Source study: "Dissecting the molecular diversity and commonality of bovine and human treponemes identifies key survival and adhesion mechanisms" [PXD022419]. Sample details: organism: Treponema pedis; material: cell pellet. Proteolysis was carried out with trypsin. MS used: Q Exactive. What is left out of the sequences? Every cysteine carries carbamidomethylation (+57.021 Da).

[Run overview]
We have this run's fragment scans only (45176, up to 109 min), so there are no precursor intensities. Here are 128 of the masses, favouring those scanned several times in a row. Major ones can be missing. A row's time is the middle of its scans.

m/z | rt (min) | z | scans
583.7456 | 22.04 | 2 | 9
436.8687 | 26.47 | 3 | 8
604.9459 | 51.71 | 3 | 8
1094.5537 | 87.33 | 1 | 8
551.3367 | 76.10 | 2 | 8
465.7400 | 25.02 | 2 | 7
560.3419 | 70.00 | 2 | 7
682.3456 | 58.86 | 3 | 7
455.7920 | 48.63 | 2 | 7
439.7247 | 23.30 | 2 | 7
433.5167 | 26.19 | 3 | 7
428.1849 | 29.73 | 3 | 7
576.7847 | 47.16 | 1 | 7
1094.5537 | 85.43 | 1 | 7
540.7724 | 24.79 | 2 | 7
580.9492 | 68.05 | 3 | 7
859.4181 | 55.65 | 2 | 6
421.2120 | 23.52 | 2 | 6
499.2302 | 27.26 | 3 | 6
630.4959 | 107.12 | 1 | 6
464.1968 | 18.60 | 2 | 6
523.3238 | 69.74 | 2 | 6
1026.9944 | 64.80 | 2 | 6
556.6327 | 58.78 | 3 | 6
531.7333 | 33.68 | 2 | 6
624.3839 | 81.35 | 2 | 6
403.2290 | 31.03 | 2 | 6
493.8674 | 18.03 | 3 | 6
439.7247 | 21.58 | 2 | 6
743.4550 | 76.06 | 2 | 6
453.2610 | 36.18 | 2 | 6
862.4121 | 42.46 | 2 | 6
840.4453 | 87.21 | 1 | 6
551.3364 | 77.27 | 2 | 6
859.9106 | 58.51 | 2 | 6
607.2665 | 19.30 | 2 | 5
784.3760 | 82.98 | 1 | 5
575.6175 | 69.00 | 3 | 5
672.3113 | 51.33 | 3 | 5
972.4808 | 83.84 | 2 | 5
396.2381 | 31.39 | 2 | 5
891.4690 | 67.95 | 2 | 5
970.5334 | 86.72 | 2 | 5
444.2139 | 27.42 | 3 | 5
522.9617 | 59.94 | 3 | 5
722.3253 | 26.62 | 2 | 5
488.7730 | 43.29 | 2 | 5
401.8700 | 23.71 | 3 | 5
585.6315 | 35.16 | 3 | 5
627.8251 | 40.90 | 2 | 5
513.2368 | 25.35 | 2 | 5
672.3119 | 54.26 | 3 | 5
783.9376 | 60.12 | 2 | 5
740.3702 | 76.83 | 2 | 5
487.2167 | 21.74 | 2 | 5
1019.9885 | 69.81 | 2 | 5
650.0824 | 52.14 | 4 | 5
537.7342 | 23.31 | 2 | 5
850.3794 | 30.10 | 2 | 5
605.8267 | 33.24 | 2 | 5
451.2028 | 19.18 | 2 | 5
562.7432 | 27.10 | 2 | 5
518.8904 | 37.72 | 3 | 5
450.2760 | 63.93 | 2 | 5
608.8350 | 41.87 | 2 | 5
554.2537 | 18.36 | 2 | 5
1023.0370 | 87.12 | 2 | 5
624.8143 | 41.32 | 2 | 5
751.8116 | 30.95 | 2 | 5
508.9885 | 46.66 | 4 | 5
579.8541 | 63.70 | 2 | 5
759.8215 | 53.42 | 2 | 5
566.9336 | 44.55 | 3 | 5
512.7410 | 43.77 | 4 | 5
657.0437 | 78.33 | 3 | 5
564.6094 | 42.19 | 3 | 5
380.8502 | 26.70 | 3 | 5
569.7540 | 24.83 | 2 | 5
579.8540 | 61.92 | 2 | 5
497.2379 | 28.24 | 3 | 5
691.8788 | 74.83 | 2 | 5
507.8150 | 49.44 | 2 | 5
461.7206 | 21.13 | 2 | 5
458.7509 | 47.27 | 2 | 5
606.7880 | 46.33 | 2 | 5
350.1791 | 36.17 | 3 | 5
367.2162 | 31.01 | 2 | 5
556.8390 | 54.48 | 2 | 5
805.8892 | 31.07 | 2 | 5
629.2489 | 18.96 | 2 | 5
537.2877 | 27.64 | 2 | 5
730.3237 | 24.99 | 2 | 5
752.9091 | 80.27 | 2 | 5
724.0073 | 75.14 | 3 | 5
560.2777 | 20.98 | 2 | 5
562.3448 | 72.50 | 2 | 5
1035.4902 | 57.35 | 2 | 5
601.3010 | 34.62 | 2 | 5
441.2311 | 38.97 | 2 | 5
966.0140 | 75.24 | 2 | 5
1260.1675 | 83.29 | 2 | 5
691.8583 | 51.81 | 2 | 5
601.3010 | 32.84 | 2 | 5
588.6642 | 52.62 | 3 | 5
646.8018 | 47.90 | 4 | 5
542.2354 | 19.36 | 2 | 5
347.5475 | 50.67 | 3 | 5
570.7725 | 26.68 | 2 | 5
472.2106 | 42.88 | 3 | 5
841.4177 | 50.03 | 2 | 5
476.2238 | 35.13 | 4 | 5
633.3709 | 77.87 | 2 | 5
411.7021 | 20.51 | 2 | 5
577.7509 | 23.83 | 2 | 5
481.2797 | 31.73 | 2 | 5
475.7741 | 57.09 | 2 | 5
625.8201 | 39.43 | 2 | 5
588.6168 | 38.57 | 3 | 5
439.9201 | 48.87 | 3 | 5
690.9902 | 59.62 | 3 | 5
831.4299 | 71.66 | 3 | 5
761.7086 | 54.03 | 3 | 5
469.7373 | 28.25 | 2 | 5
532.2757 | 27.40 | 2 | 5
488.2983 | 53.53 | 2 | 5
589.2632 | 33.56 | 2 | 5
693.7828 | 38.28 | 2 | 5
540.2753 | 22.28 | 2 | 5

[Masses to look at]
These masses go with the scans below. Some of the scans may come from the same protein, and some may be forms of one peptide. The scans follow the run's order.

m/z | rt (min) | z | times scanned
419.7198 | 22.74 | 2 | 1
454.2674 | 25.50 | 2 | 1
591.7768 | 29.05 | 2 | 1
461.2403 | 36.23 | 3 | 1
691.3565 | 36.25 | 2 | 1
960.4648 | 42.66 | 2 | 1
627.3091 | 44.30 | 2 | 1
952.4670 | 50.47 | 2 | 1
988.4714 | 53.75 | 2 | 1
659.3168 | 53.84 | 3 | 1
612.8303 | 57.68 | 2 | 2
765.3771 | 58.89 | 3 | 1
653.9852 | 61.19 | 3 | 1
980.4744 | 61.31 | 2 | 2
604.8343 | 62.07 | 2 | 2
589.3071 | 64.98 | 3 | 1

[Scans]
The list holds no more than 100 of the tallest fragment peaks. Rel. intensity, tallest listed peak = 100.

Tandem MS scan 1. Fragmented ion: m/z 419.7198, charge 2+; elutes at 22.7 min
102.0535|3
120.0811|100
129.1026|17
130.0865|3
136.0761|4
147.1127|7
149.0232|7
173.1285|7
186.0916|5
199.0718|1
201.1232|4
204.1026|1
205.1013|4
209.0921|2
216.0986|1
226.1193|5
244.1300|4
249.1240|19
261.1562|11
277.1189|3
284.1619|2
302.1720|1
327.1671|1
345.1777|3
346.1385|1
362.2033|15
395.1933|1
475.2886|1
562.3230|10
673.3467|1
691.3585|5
Fragment assignments:
147.1127 y1 +K
261.1562 y2 +N
362.2033 y3 +T
475.2886 y4 +I
562.3230 y5 +S
691.3585 y6 +E
277.1189 b2 +FE
129.1026 y1-H2O
130.0865 y1-NH3
244.1300 y2-NH3
345.1777 y3-NH3
673.3467 y6-H2O
346.1385 b3-H2O
249.1240 a2
173.1285 internal SI-CO
201.1232 internal SI
216.0986 internal TN
284.1619 internal SIT-H2O
302.1720 internal SIT
120.0811 immonium F
Rank 1: FESITNK
Match confidence: 99%
Protein: ABC transporter substrate-binding protein (TPE_1665, S5ZNJ6, Treponema pedis)

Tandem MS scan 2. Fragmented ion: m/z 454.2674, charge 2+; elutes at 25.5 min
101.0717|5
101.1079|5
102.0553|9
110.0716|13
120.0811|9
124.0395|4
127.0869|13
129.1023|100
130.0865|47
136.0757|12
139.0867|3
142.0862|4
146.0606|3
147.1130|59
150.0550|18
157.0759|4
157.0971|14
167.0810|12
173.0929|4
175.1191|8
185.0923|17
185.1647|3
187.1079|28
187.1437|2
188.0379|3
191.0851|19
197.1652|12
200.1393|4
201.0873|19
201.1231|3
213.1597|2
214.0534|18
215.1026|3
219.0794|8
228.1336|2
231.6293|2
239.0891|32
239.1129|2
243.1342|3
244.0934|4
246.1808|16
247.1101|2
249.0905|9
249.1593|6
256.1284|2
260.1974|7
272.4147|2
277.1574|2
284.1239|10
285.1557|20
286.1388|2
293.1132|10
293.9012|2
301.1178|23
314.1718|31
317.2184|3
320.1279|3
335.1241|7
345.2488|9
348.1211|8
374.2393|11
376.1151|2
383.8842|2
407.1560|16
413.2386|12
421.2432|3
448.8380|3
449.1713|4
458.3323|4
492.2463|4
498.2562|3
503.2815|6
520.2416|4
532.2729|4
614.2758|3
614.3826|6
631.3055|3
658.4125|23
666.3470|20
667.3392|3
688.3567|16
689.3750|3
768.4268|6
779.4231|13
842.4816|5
Fragment assignments:
147.1130 y1 +K
260.1974 y2 +L
374.2393 y3 +N
503.2815 y4 +E
666.3470 y5 +Y
779.4231 y6 +I
129.1023 y1-H2O
130.0865 y1-NH3
631.3055 b5-NH3
101.1079 a1
407.1560 internal YEN
520.2416 internal IYEN
102.0553 immonium E
136.0757 immonium Y
Rank 1: KIYENLK
Match confidence: 95%
Protein: ABC transporter substrate-binding protein (TPE_1665, S5ZNJ6, Treponema pedis)
Probable co-eluting peptide: TM(ox)AEIVVK, charge 2, m/z 453.75; its peaks: y2 246.1808, b2 249.0905, b3 320.1279, y3 345.2488, b4 449.1713, y4 458.3323, y6 658.4125

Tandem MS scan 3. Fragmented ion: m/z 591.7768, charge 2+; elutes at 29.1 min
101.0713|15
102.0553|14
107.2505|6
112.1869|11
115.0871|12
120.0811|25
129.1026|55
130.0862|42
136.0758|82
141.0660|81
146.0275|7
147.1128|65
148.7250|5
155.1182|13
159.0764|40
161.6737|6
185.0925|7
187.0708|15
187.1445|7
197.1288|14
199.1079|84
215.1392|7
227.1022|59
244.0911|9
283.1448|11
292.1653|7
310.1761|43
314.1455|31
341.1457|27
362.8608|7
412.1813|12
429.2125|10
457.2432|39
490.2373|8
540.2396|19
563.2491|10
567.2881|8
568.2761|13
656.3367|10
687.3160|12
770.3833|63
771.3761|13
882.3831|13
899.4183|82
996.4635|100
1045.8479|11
Fragment assignments:
147.1128 y1 +K
310.1761 y2 +Y
457.2432 y3 +F
656.3367 y5 +AQ
770.3833 y6 +N
899.4183 y7 +E
996.4635 y8 +P
187.0708 b2 +AD
129.1026 y1-H2O
130.0862 y1-NH3
292.1653 y2-H2O
567.2881 y4-H2O
568.2761 y4-NH3
882.3831 y7-NH3
490.2373 y8-NH3++
159.0764 a2
199.1079 internal PE-CO
227.1022 internal PE
244.0911 internal EN
314.1455 internal NAQ
341.1457 internal PEN
412.1813 internal PENA
540.2396 internal PENAQ
101.0713 immonium Q
102.0553 immonium E
120.0811 immonium F
136.0758 immonium Y
Rank 1: ADPENAQFYK
Match confidence: 99%
Protein: ABC transporter substrate-binding protein (TPE_1665, S5ZNJ6, Treponema pedis)

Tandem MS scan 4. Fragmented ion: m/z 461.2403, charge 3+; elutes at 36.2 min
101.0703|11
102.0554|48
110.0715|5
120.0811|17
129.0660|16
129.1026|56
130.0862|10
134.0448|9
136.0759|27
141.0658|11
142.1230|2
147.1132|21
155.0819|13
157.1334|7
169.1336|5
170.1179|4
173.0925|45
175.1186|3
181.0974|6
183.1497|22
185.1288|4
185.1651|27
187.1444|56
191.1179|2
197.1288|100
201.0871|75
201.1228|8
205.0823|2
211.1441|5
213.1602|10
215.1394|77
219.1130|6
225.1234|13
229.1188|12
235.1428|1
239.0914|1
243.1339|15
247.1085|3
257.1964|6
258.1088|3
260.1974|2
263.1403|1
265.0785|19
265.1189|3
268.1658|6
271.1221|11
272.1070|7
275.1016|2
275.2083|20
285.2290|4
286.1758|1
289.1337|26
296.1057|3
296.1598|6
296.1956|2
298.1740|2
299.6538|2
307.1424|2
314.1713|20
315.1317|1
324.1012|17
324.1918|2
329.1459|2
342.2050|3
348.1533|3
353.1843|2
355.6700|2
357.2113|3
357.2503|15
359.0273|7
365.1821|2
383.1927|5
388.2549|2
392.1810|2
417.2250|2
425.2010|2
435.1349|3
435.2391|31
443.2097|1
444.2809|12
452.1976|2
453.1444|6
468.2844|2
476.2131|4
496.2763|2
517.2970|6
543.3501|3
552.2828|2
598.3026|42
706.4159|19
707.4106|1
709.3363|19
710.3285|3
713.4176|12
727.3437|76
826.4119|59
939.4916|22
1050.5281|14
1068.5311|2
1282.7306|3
Fragment assignments:
147.1132 y1 +K
275.2083 y2 +K
435.2391 y3 +C
598.3026 y4 +Y
299.6538 y4++
727.3437 y5 +E
826.4119 y6 +V
939.4916 y7 +L
1068.5311 y8 +E
243.1339 b2 +EL
314.1713 b3 +A
443.2097 b4 +E
129.1026 y1-H2O
130.0862 y1-NH3
257.1964 y2-H2O
417.2250 y3-H2O
709.3363 y5-H2O
1050.5281 y8-H2O
225.1234 b2-H2O
296.1598 b3-H2O
425.2010 b4-H2O
102.0554 a1
215.1394 a2
286.1758 a3
157.1334 internal LA-CO
173.0925 internal AE-CO
185.1288 internal LA
185.1651 internal LV-CO
201.0871 internal AE
201.1228 internal VE-CO
213.1602 internal LV
229.1188 internal VE
289.1337 internal CK
296.1057 internal YC-CO
324.1012 internal YC
324.1918 internal ELV-H2O
342.2050 internal ELV
392.1810 internal VEY
435.1349 internal EYC-H2O
452.1976 internal YCK
453.1444 internal EYC
136.0759 immonium Y
Rank 1: ELAELVEYCKK
Match confidence: 99%
Protein: ABC transporter substrate-binding protein (TPE_1665, S5ZNJ6, Treponema pedis)
Probable co-eluting peptide: TIYVSPLK, charge 2, m/z 460.78; its peaks: y2 260.1974, y3 357.2503, y4 444.2809, y5 543.3501, y6 706.4159

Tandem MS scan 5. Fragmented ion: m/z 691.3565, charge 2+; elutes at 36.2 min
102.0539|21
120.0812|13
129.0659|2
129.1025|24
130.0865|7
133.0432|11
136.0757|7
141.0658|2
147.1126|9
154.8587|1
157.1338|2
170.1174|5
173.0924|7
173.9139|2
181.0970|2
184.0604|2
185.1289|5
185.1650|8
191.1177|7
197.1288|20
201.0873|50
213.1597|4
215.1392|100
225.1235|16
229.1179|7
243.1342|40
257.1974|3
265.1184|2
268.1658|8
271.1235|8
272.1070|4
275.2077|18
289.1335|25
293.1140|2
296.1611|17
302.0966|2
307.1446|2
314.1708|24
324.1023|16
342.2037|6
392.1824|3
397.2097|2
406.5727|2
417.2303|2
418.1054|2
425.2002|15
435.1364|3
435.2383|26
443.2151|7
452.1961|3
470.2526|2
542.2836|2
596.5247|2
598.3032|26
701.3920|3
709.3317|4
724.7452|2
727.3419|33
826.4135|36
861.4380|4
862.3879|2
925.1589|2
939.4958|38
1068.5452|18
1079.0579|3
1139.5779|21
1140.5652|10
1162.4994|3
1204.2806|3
Same neutral mass as scan 4, at another charge and at about the same time. The peaks in common include scan 4's y1, y2, y3, y4, y5, y6, y7 and y8.
Fragment assignments:
147.1126 y1 +K
275.2077 y2 +K
435.2383 y3 +C
598.3032 y4 +Y
727.3419 y5 +E
826.4135 y6 +V
939.4958 y7 +L
470.2526 y7++
1068.5452 y8 +E
1139.5779 y9 +A
243.1342 b2 +EL
314.1708 b3 +A
443.2151 b4 +E
129.1025 y1-H2O
130.0865 y1-NH3
257.1974 y2-H2O
417.2303 y3-H2O
709.3317 y5-H2O
225.1235 b2-H2O
296.1611 b3-H2O
425.2002 b4-H2O
102.0539 a1
215.1392 a2
157.1338 internal LA-CO
173.0924 internal AE-CO
185.1289 internal LA
185.1650 internal LV-CO
201.0873 internal AE
213.1597 internal LV
229.1179 internal VE
265.1184 internal EY-CO
289.1335 internal CK
293.1140 internal EY
324.1023 internal YC
342.2037 internal ELV
392.1824 internal VEY
452.1961 internal YCK
133.0432 immonium C(cam)
136.0757 immonium Y
Rank 1: ELAELVEYCKK
Match confidence: 99%
Protein: ABC transporter substrate-binding protein (TPE_1665, S5ZNJ6, Treponema pedis)

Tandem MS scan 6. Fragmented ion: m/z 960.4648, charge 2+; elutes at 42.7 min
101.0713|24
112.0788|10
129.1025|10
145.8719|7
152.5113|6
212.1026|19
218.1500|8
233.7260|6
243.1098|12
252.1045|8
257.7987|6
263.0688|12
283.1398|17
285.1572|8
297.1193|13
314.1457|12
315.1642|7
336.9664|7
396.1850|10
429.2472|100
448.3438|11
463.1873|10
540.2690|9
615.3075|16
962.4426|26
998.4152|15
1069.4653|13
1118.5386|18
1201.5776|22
Fragment assignments:
218.1500 y2 +AK
429.2472 y4 +PN
615.3075 y6 +GE
962.4426 y9 +FAE
1118.5386 y11 +GV
129.1025 y1-H2O
315.1642 y3-NH3
540.2690 y5-H2O
1201.5776 y12-CH4SO
212.1026 internal PN
243.1098 internal QN
283.1398 internal PNA
285.1572 internal NAV
314.1457 internal QNA
101.0713 immonium Q
Rank 1: LEQNAVM(ox)GVFAEGEPNAK
Match confidence: 90%
Protein: ABC transporter substrate-binding protein (TPE_1665, S5ZNJ6, Treponema pedis)

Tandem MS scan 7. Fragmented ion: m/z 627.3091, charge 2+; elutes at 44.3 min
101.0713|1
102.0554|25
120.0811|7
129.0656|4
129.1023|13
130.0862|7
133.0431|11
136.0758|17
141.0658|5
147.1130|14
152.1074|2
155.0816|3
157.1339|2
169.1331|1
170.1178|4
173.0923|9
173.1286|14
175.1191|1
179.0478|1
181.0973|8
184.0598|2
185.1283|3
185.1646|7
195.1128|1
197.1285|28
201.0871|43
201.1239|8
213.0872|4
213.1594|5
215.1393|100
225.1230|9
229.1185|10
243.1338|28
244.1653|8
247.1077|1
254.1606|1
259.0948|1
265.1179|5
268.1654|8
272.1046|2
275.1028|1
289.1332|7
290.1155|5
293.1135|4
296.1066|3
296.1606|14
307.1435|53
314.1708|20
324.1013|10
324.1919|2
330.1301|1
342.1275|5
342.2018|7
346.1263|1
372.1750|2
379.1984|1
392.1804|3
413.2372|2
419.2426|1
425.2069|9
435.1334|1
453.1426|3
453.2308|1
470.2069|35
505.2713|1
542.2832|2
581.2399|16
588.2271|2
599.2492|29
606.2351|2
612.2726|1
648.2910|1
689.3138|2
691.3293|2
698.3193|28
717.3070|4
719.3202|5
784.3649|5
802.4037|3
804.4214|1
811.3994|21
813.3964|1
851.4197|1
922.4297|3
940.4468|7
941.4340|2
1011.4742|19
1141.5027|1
Against scan 5, the neutral mass is about 128.09 Da lighter. Recurring here: that scan's b2, b3 and y1. Shifted by that mass: scan 5's y3 to 307.1435 (y2 here), y4 to 470.2069 (y3 here), y5 to 599.2492 (y4 here), y6 to 698.3193 (y5 here), y7 to 811.3994 (y6 here).
Fragment assignments:
147.1130 y1 +K
307.1435 y2 +C
470.2069 y3 +Y
599.2492 y4 +E
698.3193 y5 +V
811.3994 y6 +L
940.4468 y7 +E
1011.4742 y8 +A
243.1338 b2 +EL
314.1708 b3 +A
129.1023 y1-H2O
130.0862 y1-NH3
289.1332 y2-H2O
290.1155 y2-NH3
581.2399 y4-H2O
922.4297 y7-H2O
225.1230 b2-H2O
296.1606 b3-H2O
425.2069 b4-H2O
102.0554 a1
215.1393 a2
157.1339 internal LA-CO
173.0923 internal AE-CO
185.1283 internal LA
185.1646 internal LV-CO
201.0871 internal AE
201.1239 internal VE-CO
213.1594 internal LV
229.1185 internal VE
265.1179 internal EY-CO
275.1028 internal EY-H2O
293.1135 internal EY
296.1066 internal YC-CO
324.1013 internal YC
324.1919 internal ELV-H2O
342.2018 internal ELV
392.1804 internal VEY
413.2372 internal AELV
435.1334 internal EYC-H2O
453.1426 internal EYC
133.0431 immonium C(cam)
136.0758 immonium Y
Rank 1: ELAELVEYCK
Match confidence: 99%
Protein: ABC transporter substrate-binding protein (TPE_1665, S5ZNJ6, Treponema pedis)

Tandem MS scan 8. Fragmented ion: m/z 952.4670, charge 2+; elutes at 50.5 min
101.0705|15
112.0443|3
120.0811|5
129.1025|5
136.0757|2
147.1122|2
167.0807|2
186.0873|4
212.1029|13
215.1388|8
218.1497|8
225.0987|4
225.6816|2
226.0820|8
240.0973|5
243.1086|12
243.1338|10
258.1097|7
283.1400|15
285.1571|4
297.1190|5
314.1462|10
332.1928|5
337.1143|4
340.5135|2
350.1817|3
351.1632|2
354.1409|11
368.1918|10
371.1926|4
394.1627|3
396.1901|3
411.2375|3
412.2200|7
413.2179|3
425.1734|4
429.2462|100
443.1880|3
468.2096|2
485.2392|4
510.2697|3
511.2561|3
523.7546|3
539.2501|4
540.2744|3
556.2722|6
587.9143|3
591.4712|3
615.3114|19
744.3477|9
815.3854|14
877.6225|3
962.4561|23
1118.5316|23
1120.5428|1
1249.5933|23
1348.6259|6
Relative to scan 6, this peptide measures about 16.00 Da lighter. Shared peaks include scan 6's y2, y4, y6, y9 and y11.
Fragment assignments:
147.1122 y1 +K
218.1497 y2 +A
332.1928 y3 +N
429.2462 y4 +P
615.3114 y6 +GE
744.3477 y7 +E
815.3854 y8 +A
962.4561 y9 +F
1118.5316 y11 +GV
1249.5933 y12 +M
243.1338 b2 +LE
371.1926 b3 +Q
485.2392 b4 +N
556.2722 b5 +A
129.1025 y1-H2O
411.2375 y4-H2O
412.2200 y4-NH3
540.2744 y5-H2O
468.2096 b4-NH3
539.2501 b5-NH3
215.1388 a2
186.0873 internal NA
212.1029 internal PN
240.0973 internal EQ-H2O
243.1086 internal QN
258.1097 internal EQ
283.1400 internal PNA
285.1571 internal NAV
314.1462 internal QNA
443.1880 internal EQNA
101.0705 immonium Q
120.0811 immonium F
Rank 1: LEQNAVMGVFAEGEPNAK
Match confidence: 99%
Protein: ABC transporter substrate-binding protein (TPE_1665, S5ZNJ6, Treponema pedis)

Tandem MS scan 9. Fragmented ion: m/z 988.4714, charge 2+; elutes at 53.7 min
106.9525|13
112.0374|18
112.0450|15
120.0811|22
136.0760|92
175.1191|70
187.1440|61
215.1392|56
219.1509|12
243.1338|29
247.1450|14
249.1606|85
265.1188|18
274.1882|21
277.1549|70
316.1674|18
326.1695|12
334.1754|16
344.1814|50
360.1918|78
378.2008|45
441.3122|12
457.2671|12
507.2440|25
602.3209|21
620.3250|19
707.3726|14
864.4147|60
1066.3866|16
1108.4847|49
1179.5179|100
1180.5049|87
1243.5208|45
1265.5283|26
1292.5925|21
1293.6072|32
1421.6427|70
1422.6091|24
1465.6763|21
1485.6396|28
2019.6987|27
Fragment assignments:
175.1191 y1 +R
1243.5208 y10
1485.6396 y12 +EI
277.1549 b2 +IY
378.2008 b3 +T
620.3250 b5 +IE
864.4147 y7-CH4SO
1108.4847 y9-CH4SO
1179.5179 y10-CH4SO
1421.6427 y12-CH4SO
360.1918 b3-H2O
602.3209 b5-H2O
1292.5925 b11-NH3
249.1606 a2
326.1695 internal TIE-H2O
344.1814 internal TIE
457.2671 internal TIEI
507.2440 internal YTIE
136.0760 immonium Y
1293.6072 b11-NH3 13C
Rank 1: IYTIEIAEDNM(ox)SYLER
Match confidence: 90%
Protein: ABC transporter substrate-binding protein (TPE_1665, S5ZNJ6, Treponema pedis)

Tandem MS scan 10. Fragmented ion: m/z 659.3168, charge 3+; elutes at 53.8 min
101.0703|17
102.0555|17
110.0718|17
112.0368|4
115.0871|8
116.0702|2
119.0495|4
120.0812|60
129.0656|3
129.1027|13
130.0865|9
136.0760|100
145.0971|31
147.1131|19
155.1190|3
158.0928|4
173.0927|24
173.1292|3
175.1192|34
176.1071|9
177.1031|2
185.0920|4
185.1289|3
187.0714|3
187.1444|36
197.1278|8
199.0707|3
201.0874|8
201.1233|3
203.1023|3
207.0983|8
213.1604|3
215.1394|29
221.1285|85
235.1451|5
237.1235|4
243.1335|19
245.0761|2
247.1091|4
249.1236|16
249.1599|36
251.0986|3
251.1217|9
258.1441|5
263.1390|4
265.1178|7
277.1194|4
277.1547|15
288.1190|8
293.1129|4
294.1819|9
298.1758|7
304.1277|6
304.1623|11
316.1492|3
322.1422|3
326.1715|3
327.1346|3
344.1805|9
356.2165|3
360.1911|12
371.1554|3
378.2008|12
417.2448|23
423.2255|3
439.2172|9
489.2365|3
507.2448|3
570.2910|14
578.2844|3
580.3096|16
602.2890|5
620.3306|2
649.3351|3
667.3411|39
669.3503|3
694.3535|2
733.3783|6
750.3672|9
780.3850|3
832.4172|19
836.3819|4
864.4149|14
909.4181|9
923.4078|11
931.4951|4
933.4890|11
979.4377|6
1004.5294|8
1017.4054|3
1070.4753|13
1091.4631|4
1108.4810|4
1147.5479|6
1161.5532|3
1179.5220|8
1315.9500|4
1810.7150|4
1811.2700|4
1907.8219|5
Same neutral mass as scan 9, in a different charge state and at about the same time. Recurring here: that scan's b2, b3, b5 and y1.
Fragment assignments:
175.1192 y1 +R
304.1623 y2 +E
417.2448 y3 +L
580.3096 y4 +Y
667.3411 y5 +S
277.1547 b2 +IY
378.2008 b3 +T
620.3306 b5 +IE
933.4890 b8 +IAE
158.0928 y1-NH3
649.3351 y5-H2O
1179.5220 y10-CH4SO
923.4078 y15-NH3++
360.1911 b3-H2O
249.1599 a2
326.1715 internal TIE-H2O
344.1805 internal TIE
356.2165 internal IEI
507.2448 internal YTIE
102.0555 immonium E
136.0760 immonium Y
Rank 1: IYTIEIAEDNM(ox)SYLER
Match confidence: 98%
Protein: ABC transporter substrate-binding protein (TPE_1665, S5ZNJ6, Treponema pedis)

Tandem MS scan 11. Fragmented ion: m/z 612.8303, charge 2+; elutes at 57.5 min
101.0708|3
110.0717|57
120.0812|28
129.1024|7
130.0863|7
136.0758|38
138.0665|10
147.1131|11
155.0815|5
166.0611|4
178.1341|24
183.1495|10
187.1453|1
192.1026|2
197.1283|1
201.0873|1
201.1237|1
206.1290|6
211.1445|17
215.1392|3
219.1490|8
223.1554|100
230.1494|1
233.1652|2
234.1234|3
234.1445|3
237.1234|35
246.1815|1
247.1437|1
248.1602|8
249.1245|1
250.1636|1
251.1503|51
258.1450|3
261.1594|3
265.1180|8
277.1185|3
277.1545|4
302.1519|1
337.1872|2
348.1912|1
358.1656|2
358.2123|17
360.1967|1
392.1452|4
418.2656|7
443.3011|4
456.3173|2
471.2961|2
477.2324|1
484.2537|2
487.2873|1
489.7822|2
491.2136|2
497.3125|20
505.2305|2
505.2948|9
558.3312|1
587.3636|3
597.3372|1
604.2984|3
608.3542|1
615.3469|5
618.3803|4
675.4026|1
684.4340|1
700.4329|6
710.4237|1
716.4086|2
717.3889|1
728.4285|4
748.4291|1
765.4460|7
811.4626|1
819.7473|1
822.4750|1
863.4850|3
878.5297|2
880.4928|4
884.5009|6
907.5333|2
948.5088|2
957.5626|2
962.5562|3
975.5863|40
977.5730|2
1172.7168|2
Fragment assignments:
147.1131 y1 +K
748.4291 y6
948.5088 y8 +AE
277.1545 b2 +YI
348.1912 b3 +A
477.2324 b4 +E
129.1024 y1-H2O
130.0863 y1-NH3
456.3173 y4-CH4SO
684.4340 y6-CH4SO
136.0758 immonium Y
Rank 1: YIAELDM(ox)LLK
Match confidence: 80%
Other contenders: something unlisted (prob. 20%)
Protein: ABC transporter substrate-binding protein (TPE_1665, S5ZNJ6, Treponema pedis), if the peptide is right
Probable co-eluting peptide: HLPLFLSGLTK, charge 2, m/z 613.37; its peaks: y2 248.1602, b2 251.1503, y4 418.2656, y5 505.2948, b5 608.3542, y6 618.3803, y7 765.4460, y8 878.5297, y9 975.5863

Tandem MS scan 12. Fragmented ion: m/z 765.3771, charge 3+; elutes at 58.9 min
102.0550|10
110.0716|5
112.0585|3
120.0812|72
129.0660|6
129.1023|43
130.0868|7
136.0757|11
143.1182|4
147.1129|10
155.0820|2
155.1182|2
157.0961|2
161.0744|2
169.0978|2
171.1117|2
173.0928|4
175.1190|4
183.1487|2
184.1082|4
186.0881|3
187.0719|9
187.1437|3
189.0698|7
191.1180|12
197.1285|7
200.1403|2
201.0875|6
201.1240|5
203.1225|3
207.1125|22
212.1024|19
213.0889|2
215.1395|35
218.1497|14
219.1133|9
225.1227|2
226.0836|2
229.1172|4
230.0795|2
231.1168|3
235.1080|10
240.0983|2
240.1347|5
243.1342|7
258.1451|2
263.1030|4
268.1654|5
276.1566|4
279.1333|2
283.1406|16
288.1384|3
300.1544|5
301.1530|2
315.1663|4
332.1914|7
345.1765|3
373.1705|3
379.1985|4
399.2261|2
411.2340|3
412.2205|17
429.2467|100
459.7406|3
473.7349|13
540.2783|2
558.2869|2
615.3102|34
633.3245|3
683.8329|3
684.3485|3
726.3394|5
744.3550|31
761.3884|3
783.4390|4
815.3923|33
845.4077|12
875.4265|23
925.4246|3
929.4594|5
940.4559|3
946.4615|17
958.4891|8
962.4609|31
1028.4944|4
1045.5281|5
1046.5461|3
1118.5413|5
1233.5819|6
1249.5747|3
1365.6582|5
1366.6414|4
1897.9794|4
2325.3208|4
Against scan 8, this peptide measures about 390.19 Da heavier. Shared peaks include scan 8's y3, y4, y6, y7, y8, y9, y11 and y12. Moved by the same mass: that scan's b2 to 633.3245 (b5 here), b3 to 761.3884 (b6 here), b4 to 875.4265 (b7 here), b5 to 946.4615 (b8 here).
Fragment assignments:
147.1129 y1 +K
218.1497 y2 +A
332.1914 y3 +N
429.2467 y4 +P
558.2869 y5 +E
615.3102 y6 +G
744.3550 y7 +E
815.3923 y8 +A
962.4609 y9 +F
1118.5413 y11 +GV
1249.5747 y12 +M
263.1030 b2 +DF
633.3245 b5 +KLE
761.3884 b6 +Q
875.4265 b7 +N
946.4615 b8 +A
473.7349 b8++
1045.5281 b9 +V
1233.5819 b11 +MG
129.1023 y1-H2O
130.0868 y1-NH3
200.1403 y2-H2O
201.1240 y2-NH3
315.1663 y3-NH3
411.2340 y4-H2O
412.2205 y4-NH3
540.2783 y5-H2O
726.3394 y7-H2O
1028.4944 b9-NH3
235.1080 a2
143.1182 internal AV-CO
157.0961 internal GV
161.0744 internal MG-CO
171.1117 internal AV
173.0928 internal AE-CO
184.1082 internal PN-CO
186.0881 internal NA
187.0719 internal EG
189.0698 internal MG
191.1180 internal FA-CO
201.0875 internal AE
203.1225 internal VM-CO
212.1024 internal PN
215.1395 internal LE-CO
219.1133 internal FA
225.1227 internal LE-H2O
231.1168 internal VM
243.1342 internal LE
283.1406 internal PNA
288.1384 internal VMG
102.0550 immonium E
120.0812 immonium F
Rank 1: DFKLEQNAVMGVFAEGEPNAK
Match confidence: 99%
Protein: ABC transporter substrate-binding protein (TPE_1665, S5ZNJ6, Treponema pedis)

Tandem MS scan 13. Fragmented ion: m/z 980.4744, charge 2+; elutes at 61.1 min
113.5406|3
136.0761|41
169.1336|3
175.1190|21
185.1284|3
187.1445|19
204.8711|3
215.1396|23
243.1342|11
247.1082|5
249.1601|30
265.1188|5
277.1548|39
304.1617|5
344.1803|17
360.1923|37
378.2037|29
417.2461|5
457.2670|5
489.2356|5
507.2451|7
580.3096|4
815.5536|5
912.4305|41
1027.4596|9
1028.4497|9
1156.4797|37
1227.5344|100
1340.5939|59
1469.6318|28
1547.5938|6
Against scan 9, this peptide measures about 15.99 Da lighter. Shared peaks include scan 9's b2, b3 and y1. Shifted by that mass: that scan's y10 to 1227.5344.
Fragment assignments:
175.1190 y1 +R
304.1617 y2 +E
417.2461 y3 +L
580.3096 y4 +Y
912.4305 y7 +NMS
1027.4596 y8 +D
1156.4797 y9 +E
1227.5344 y10 +A
277.1548 b2 +IY
378.2037 b3 +T
360.1923 b3-H2O
249.1601 a2
185.1284 internal IA
187.1445 internal TI-CO
215.1396 internal TI
243.1342 internal IE
247.1082 internal YT-H2O
265.1188 internal YT
344.1803 internal TIE
457.2670 internal TIEI
507.2451 internal YTIE
136.0761 immonium Y
Rank 1: IYTIEIAEDNMSYLER
Match confidence: 98%
Protein: ABC transporter substrate-binding protein (TPE_1665, S5ZNJ6, Treponema pedis)

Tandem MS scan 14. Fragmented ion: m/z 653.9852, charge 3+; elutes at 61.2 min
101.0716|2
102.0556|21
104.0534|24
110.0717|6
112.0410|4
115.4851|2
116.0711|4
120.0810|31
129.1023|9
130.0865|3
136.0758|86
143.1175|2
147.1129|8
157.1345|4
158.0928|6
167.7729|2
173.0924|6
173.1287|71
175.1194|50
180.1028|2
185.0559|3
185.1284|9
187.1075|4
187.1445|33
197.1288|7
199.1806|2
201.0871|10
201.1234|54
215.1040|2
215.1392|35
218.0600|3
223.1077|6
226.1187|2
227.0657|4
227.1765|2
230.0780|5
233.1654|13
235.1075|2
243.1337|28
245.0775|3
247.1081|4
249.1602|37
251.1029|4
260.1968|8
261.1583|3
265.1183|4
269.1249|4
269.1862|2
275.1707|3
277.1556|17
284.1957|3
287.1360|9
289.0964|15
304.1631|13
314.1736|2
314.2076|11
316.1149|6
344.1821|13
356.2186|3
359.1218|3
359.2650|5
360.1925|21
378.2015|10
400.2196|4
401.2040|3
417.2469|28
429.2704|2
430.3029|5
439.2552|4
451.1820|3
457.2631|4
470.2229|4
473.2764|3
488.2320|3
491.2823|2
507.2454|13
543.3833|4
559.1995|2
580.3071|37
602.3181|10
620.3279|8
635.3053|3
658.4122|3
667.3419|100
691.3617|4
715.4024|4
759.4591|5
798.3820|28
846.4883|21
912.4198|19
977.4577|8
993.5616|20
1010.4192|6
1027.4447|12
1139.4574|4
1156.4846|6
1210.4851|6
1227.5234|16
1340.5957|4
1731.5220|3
Same neutral mass as scan 13, at another charge and at about the same time. The peaks in common include scan 13's y1, y2, y3, y4, y7, y8, y9 and y10.
Fragment assignments:
175.1194 y1 +R
304.1631 y2 +E
417.2469 y3 +L
580.3071 y4 +Y
667.3419 y5 +S
798.3820 y6 +M
912.4198 y7 +N
1027.4447 y8 +D
1156.4846 y9 +E
1227.5234 y10 +A
1340.5957 y11 +I
277.1556 b2 +IY
378.2015 b3 +T
491.2823 b4 +I
620.3279 b5 +E
158.0928 y1-NH3
287.1360 y2-NH3
400.2196 y3-NH3
1010.4192 y8-NH3
1139.4574 y9-NH3
1210.4851 y10-NH3
360.1925 b3-H2O
473.2764 b4-H2O
602.3181 b5-H2O
715.4024 b6-H2O
249.1602 a2
157.1345 internal IA-CO
173.0924 internal AE-CO
185.1284 internal IA
187.1445 internal TI-CO
197.1288 internal TI-H2O
201.0871 internal AE
215.1392 internal TI
223.1077 internal SY-CO
227.0657 internal ED-H2O
230.0780 internal DN
243.1337 internal IE
245.0775 internal ED
247.1081 internal YT-H2O
251.1029 internal SY
265.1183 internal YT
316.1149 internal AED
344.1821 internal TIE
356.2186 internal IEI
359.1218 internal EDN
457.2631 internal TIEI
507.2454 internal YTIE
102.0556 immonium E
104.0534 immonium M
136.0758 immonium Y
Rank 1: IYTIEIAEDNMSYLER
Match confidence: 99%
Protein: ABC transporter substrate-binding protein (TPE_1665, S5ZNJ6, Treponema pedis)
Probable co-eluting peptide: SLLFSTDIAVIK, charge 2, m/z 653.89; its peaks: y1 147.1129, b2 201.1234, y2 260.1968, b3 314.2076, y3 359.2650, y4 430.3029, y5 543.3833, y6 658.4122, y7 759.4591, y8 846.4883, y9 993.5616

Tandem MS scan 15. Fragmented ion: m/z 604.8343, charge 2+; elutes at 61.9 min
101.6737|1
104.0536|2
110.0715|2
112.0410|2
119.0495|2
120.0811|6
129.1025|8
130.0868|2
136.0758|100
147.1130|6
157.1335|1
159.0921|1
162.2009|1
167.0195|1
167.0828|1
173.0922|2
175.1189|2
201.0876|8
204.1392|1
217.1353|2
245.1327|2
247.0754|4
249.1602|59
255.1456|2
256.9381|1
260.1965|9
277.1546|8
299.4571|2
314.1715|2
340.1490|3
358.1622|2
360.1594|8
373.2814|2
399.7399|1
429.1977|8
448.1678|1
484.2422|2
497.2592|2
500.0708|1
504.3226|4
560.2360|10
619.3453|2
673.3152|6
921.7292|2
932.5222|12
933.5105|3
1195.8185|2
Fragment assignments:
147.1130 y1 +K
260.1965 y2 +L
373.2814 y3 +L
504.3226 y4 +M
619.3453 y5 +D
932.5222 y8 +AEL
277.1546 b2 +YI
129.1025 y1-H2O
130.0868 y1-NH3
249.1602 a2
173.0922 internal AE-CO
201.0876 internal AE
217.1353 internal ML-CO
245.1327 internal ML
247.0754 internal DM
314.1715 internal IAE
340.1490 internal ELD-H2O
358.1622 internal ELD
360.1594 internal LDM
429.1977 internal AELD
104.0536 immonium M
136.0758 immonium Y
Rank 1: YIAELDMLLK
Match confidence: 99%
Protein: ABC transporter substrate-binding protein (TPE_1665, S5ZNJ6, Treponema pedis)

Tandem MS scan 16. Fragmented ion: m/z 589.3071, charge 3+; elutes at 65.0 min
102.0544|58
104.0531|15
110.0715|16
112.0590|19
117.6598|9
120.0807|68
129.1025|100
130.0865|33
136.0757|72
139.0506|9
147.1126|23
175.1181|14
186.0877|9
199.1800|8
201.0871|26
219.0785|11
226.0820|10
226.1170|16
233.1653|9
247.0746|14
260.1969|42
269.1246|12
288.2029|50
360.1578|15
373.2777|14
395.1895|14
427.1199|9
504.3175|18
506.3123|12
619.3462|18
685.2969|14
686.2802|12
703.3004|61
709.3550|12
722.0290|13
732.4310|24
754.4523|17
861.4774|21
Against scan 15, the neutral mass is about 557.25 Da heavier. The peaks in common include that scan's y1, y2, y3, y4 and y5.
Fragment assignments:
147.1126 y1 +K
260.1969 y2 +L
373.2777 y3 +L
504.3175 y4 +M
619.3462 y5 +D
732.4310 y6 +L
861.4774 y7 +E
129.1025 y1-H2O
130.0865 y1-NH3
226.0820 b2-H2O
703.3004 b6-H2O
102.0544 a1
186.0877 internal NA
201.0871 internal AE
219.0785 internal DM-CO
247.0746 internal DM
360.1578 internal LDM
104.0531 immonium M
136.0757 immonium Y
Rank 1: ENADKYIAELDMLLK
Match confidence: 99%
Protein: ABC transporter substrate-binding protein (TPE_1665, S5ZNJ6, Treponema pedis)

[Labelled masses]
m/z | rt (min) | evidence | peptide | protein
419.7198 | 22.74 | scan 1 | FESITNK | ABC transporter substrate-binding protein (S5ZNJ6)
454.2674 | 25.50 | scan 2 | KIYENLK | ABC transporter substrate-binding protein (S5ZNJ6)
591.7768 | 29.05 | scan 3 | ADPENAQFYK | ABC transporter substrate-binding protein (S5ZNJ6)
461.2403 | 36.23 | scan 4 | ELAELVEYCKK | ABC transporter substrate-binding protein (S5ZNJ6)
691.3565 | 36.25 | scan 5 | ELAELVEYCKK | ABC transporter substrate-binding protein (S5ZNJ6)
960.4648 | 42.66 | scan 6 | LEQNAVM(ox)GVFAEGEPNAK | ABC transporter substrate-binding protein (S5ZNJ6)
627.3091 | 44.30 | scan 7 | ELAELVEYCK | ABC transporter substrate-binding protein (S5ZNJ6)
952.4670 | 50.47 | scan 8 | LEQNAVMGVFAEGEPNAK | ABC transporter substrate-binding protein (S5ZNJ6)
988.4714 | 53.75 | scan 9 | IYTIEIAEDNM(ox)SYLER | ABC transporter substrate-binding protein (S5ZNJ6)
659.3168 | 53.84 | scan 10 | IYTIEIAEDNM(ox)SYLER | ABC transporter substrate-binding protein (S5ZNJ6)
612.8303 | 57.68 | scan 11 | YIAELDM(ox)LLK (uncertain) | ABC transporter substrate-binding protein (S5ZNJ6), if the peptide is right
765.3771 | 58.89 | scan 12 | DFKLEQNAVMGVFAEGEPNAK | ABC transporter substrate-binding protein (S5ZNJ6)
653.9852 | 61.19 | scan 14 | IYTIEIAEDNMSYLER | ABC transporter substrate-binding protein (S5ZNJ6)
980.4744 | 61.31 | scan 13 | IYTIEIAEDNMSYLER | ABC transporter substrate-binding protein (S5ZNJ6)
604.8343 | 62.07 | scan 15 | YIAELDMLLK | ABC transporter substrate-binding protein (S5ZNJ6)
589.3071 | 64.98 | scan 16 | ENADKYIAELDMLLK | ABC transporter substrate-binding protein (S5ZNJ6)

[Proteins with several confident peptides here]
- Scans 1, 2, 3, 4, 5, 6, 7, 8, 9, 10, 12, 13, 14, 15 and 16: 10 peptides of ABC transporter substrate-binding protein (TPE_1665, S5ZNJ6, Treponema pedis). These scans cover residues 178-202, 208-214, 229-260, 291-306 and 313-319 of its 319 residues. Scan 11 may belong here too.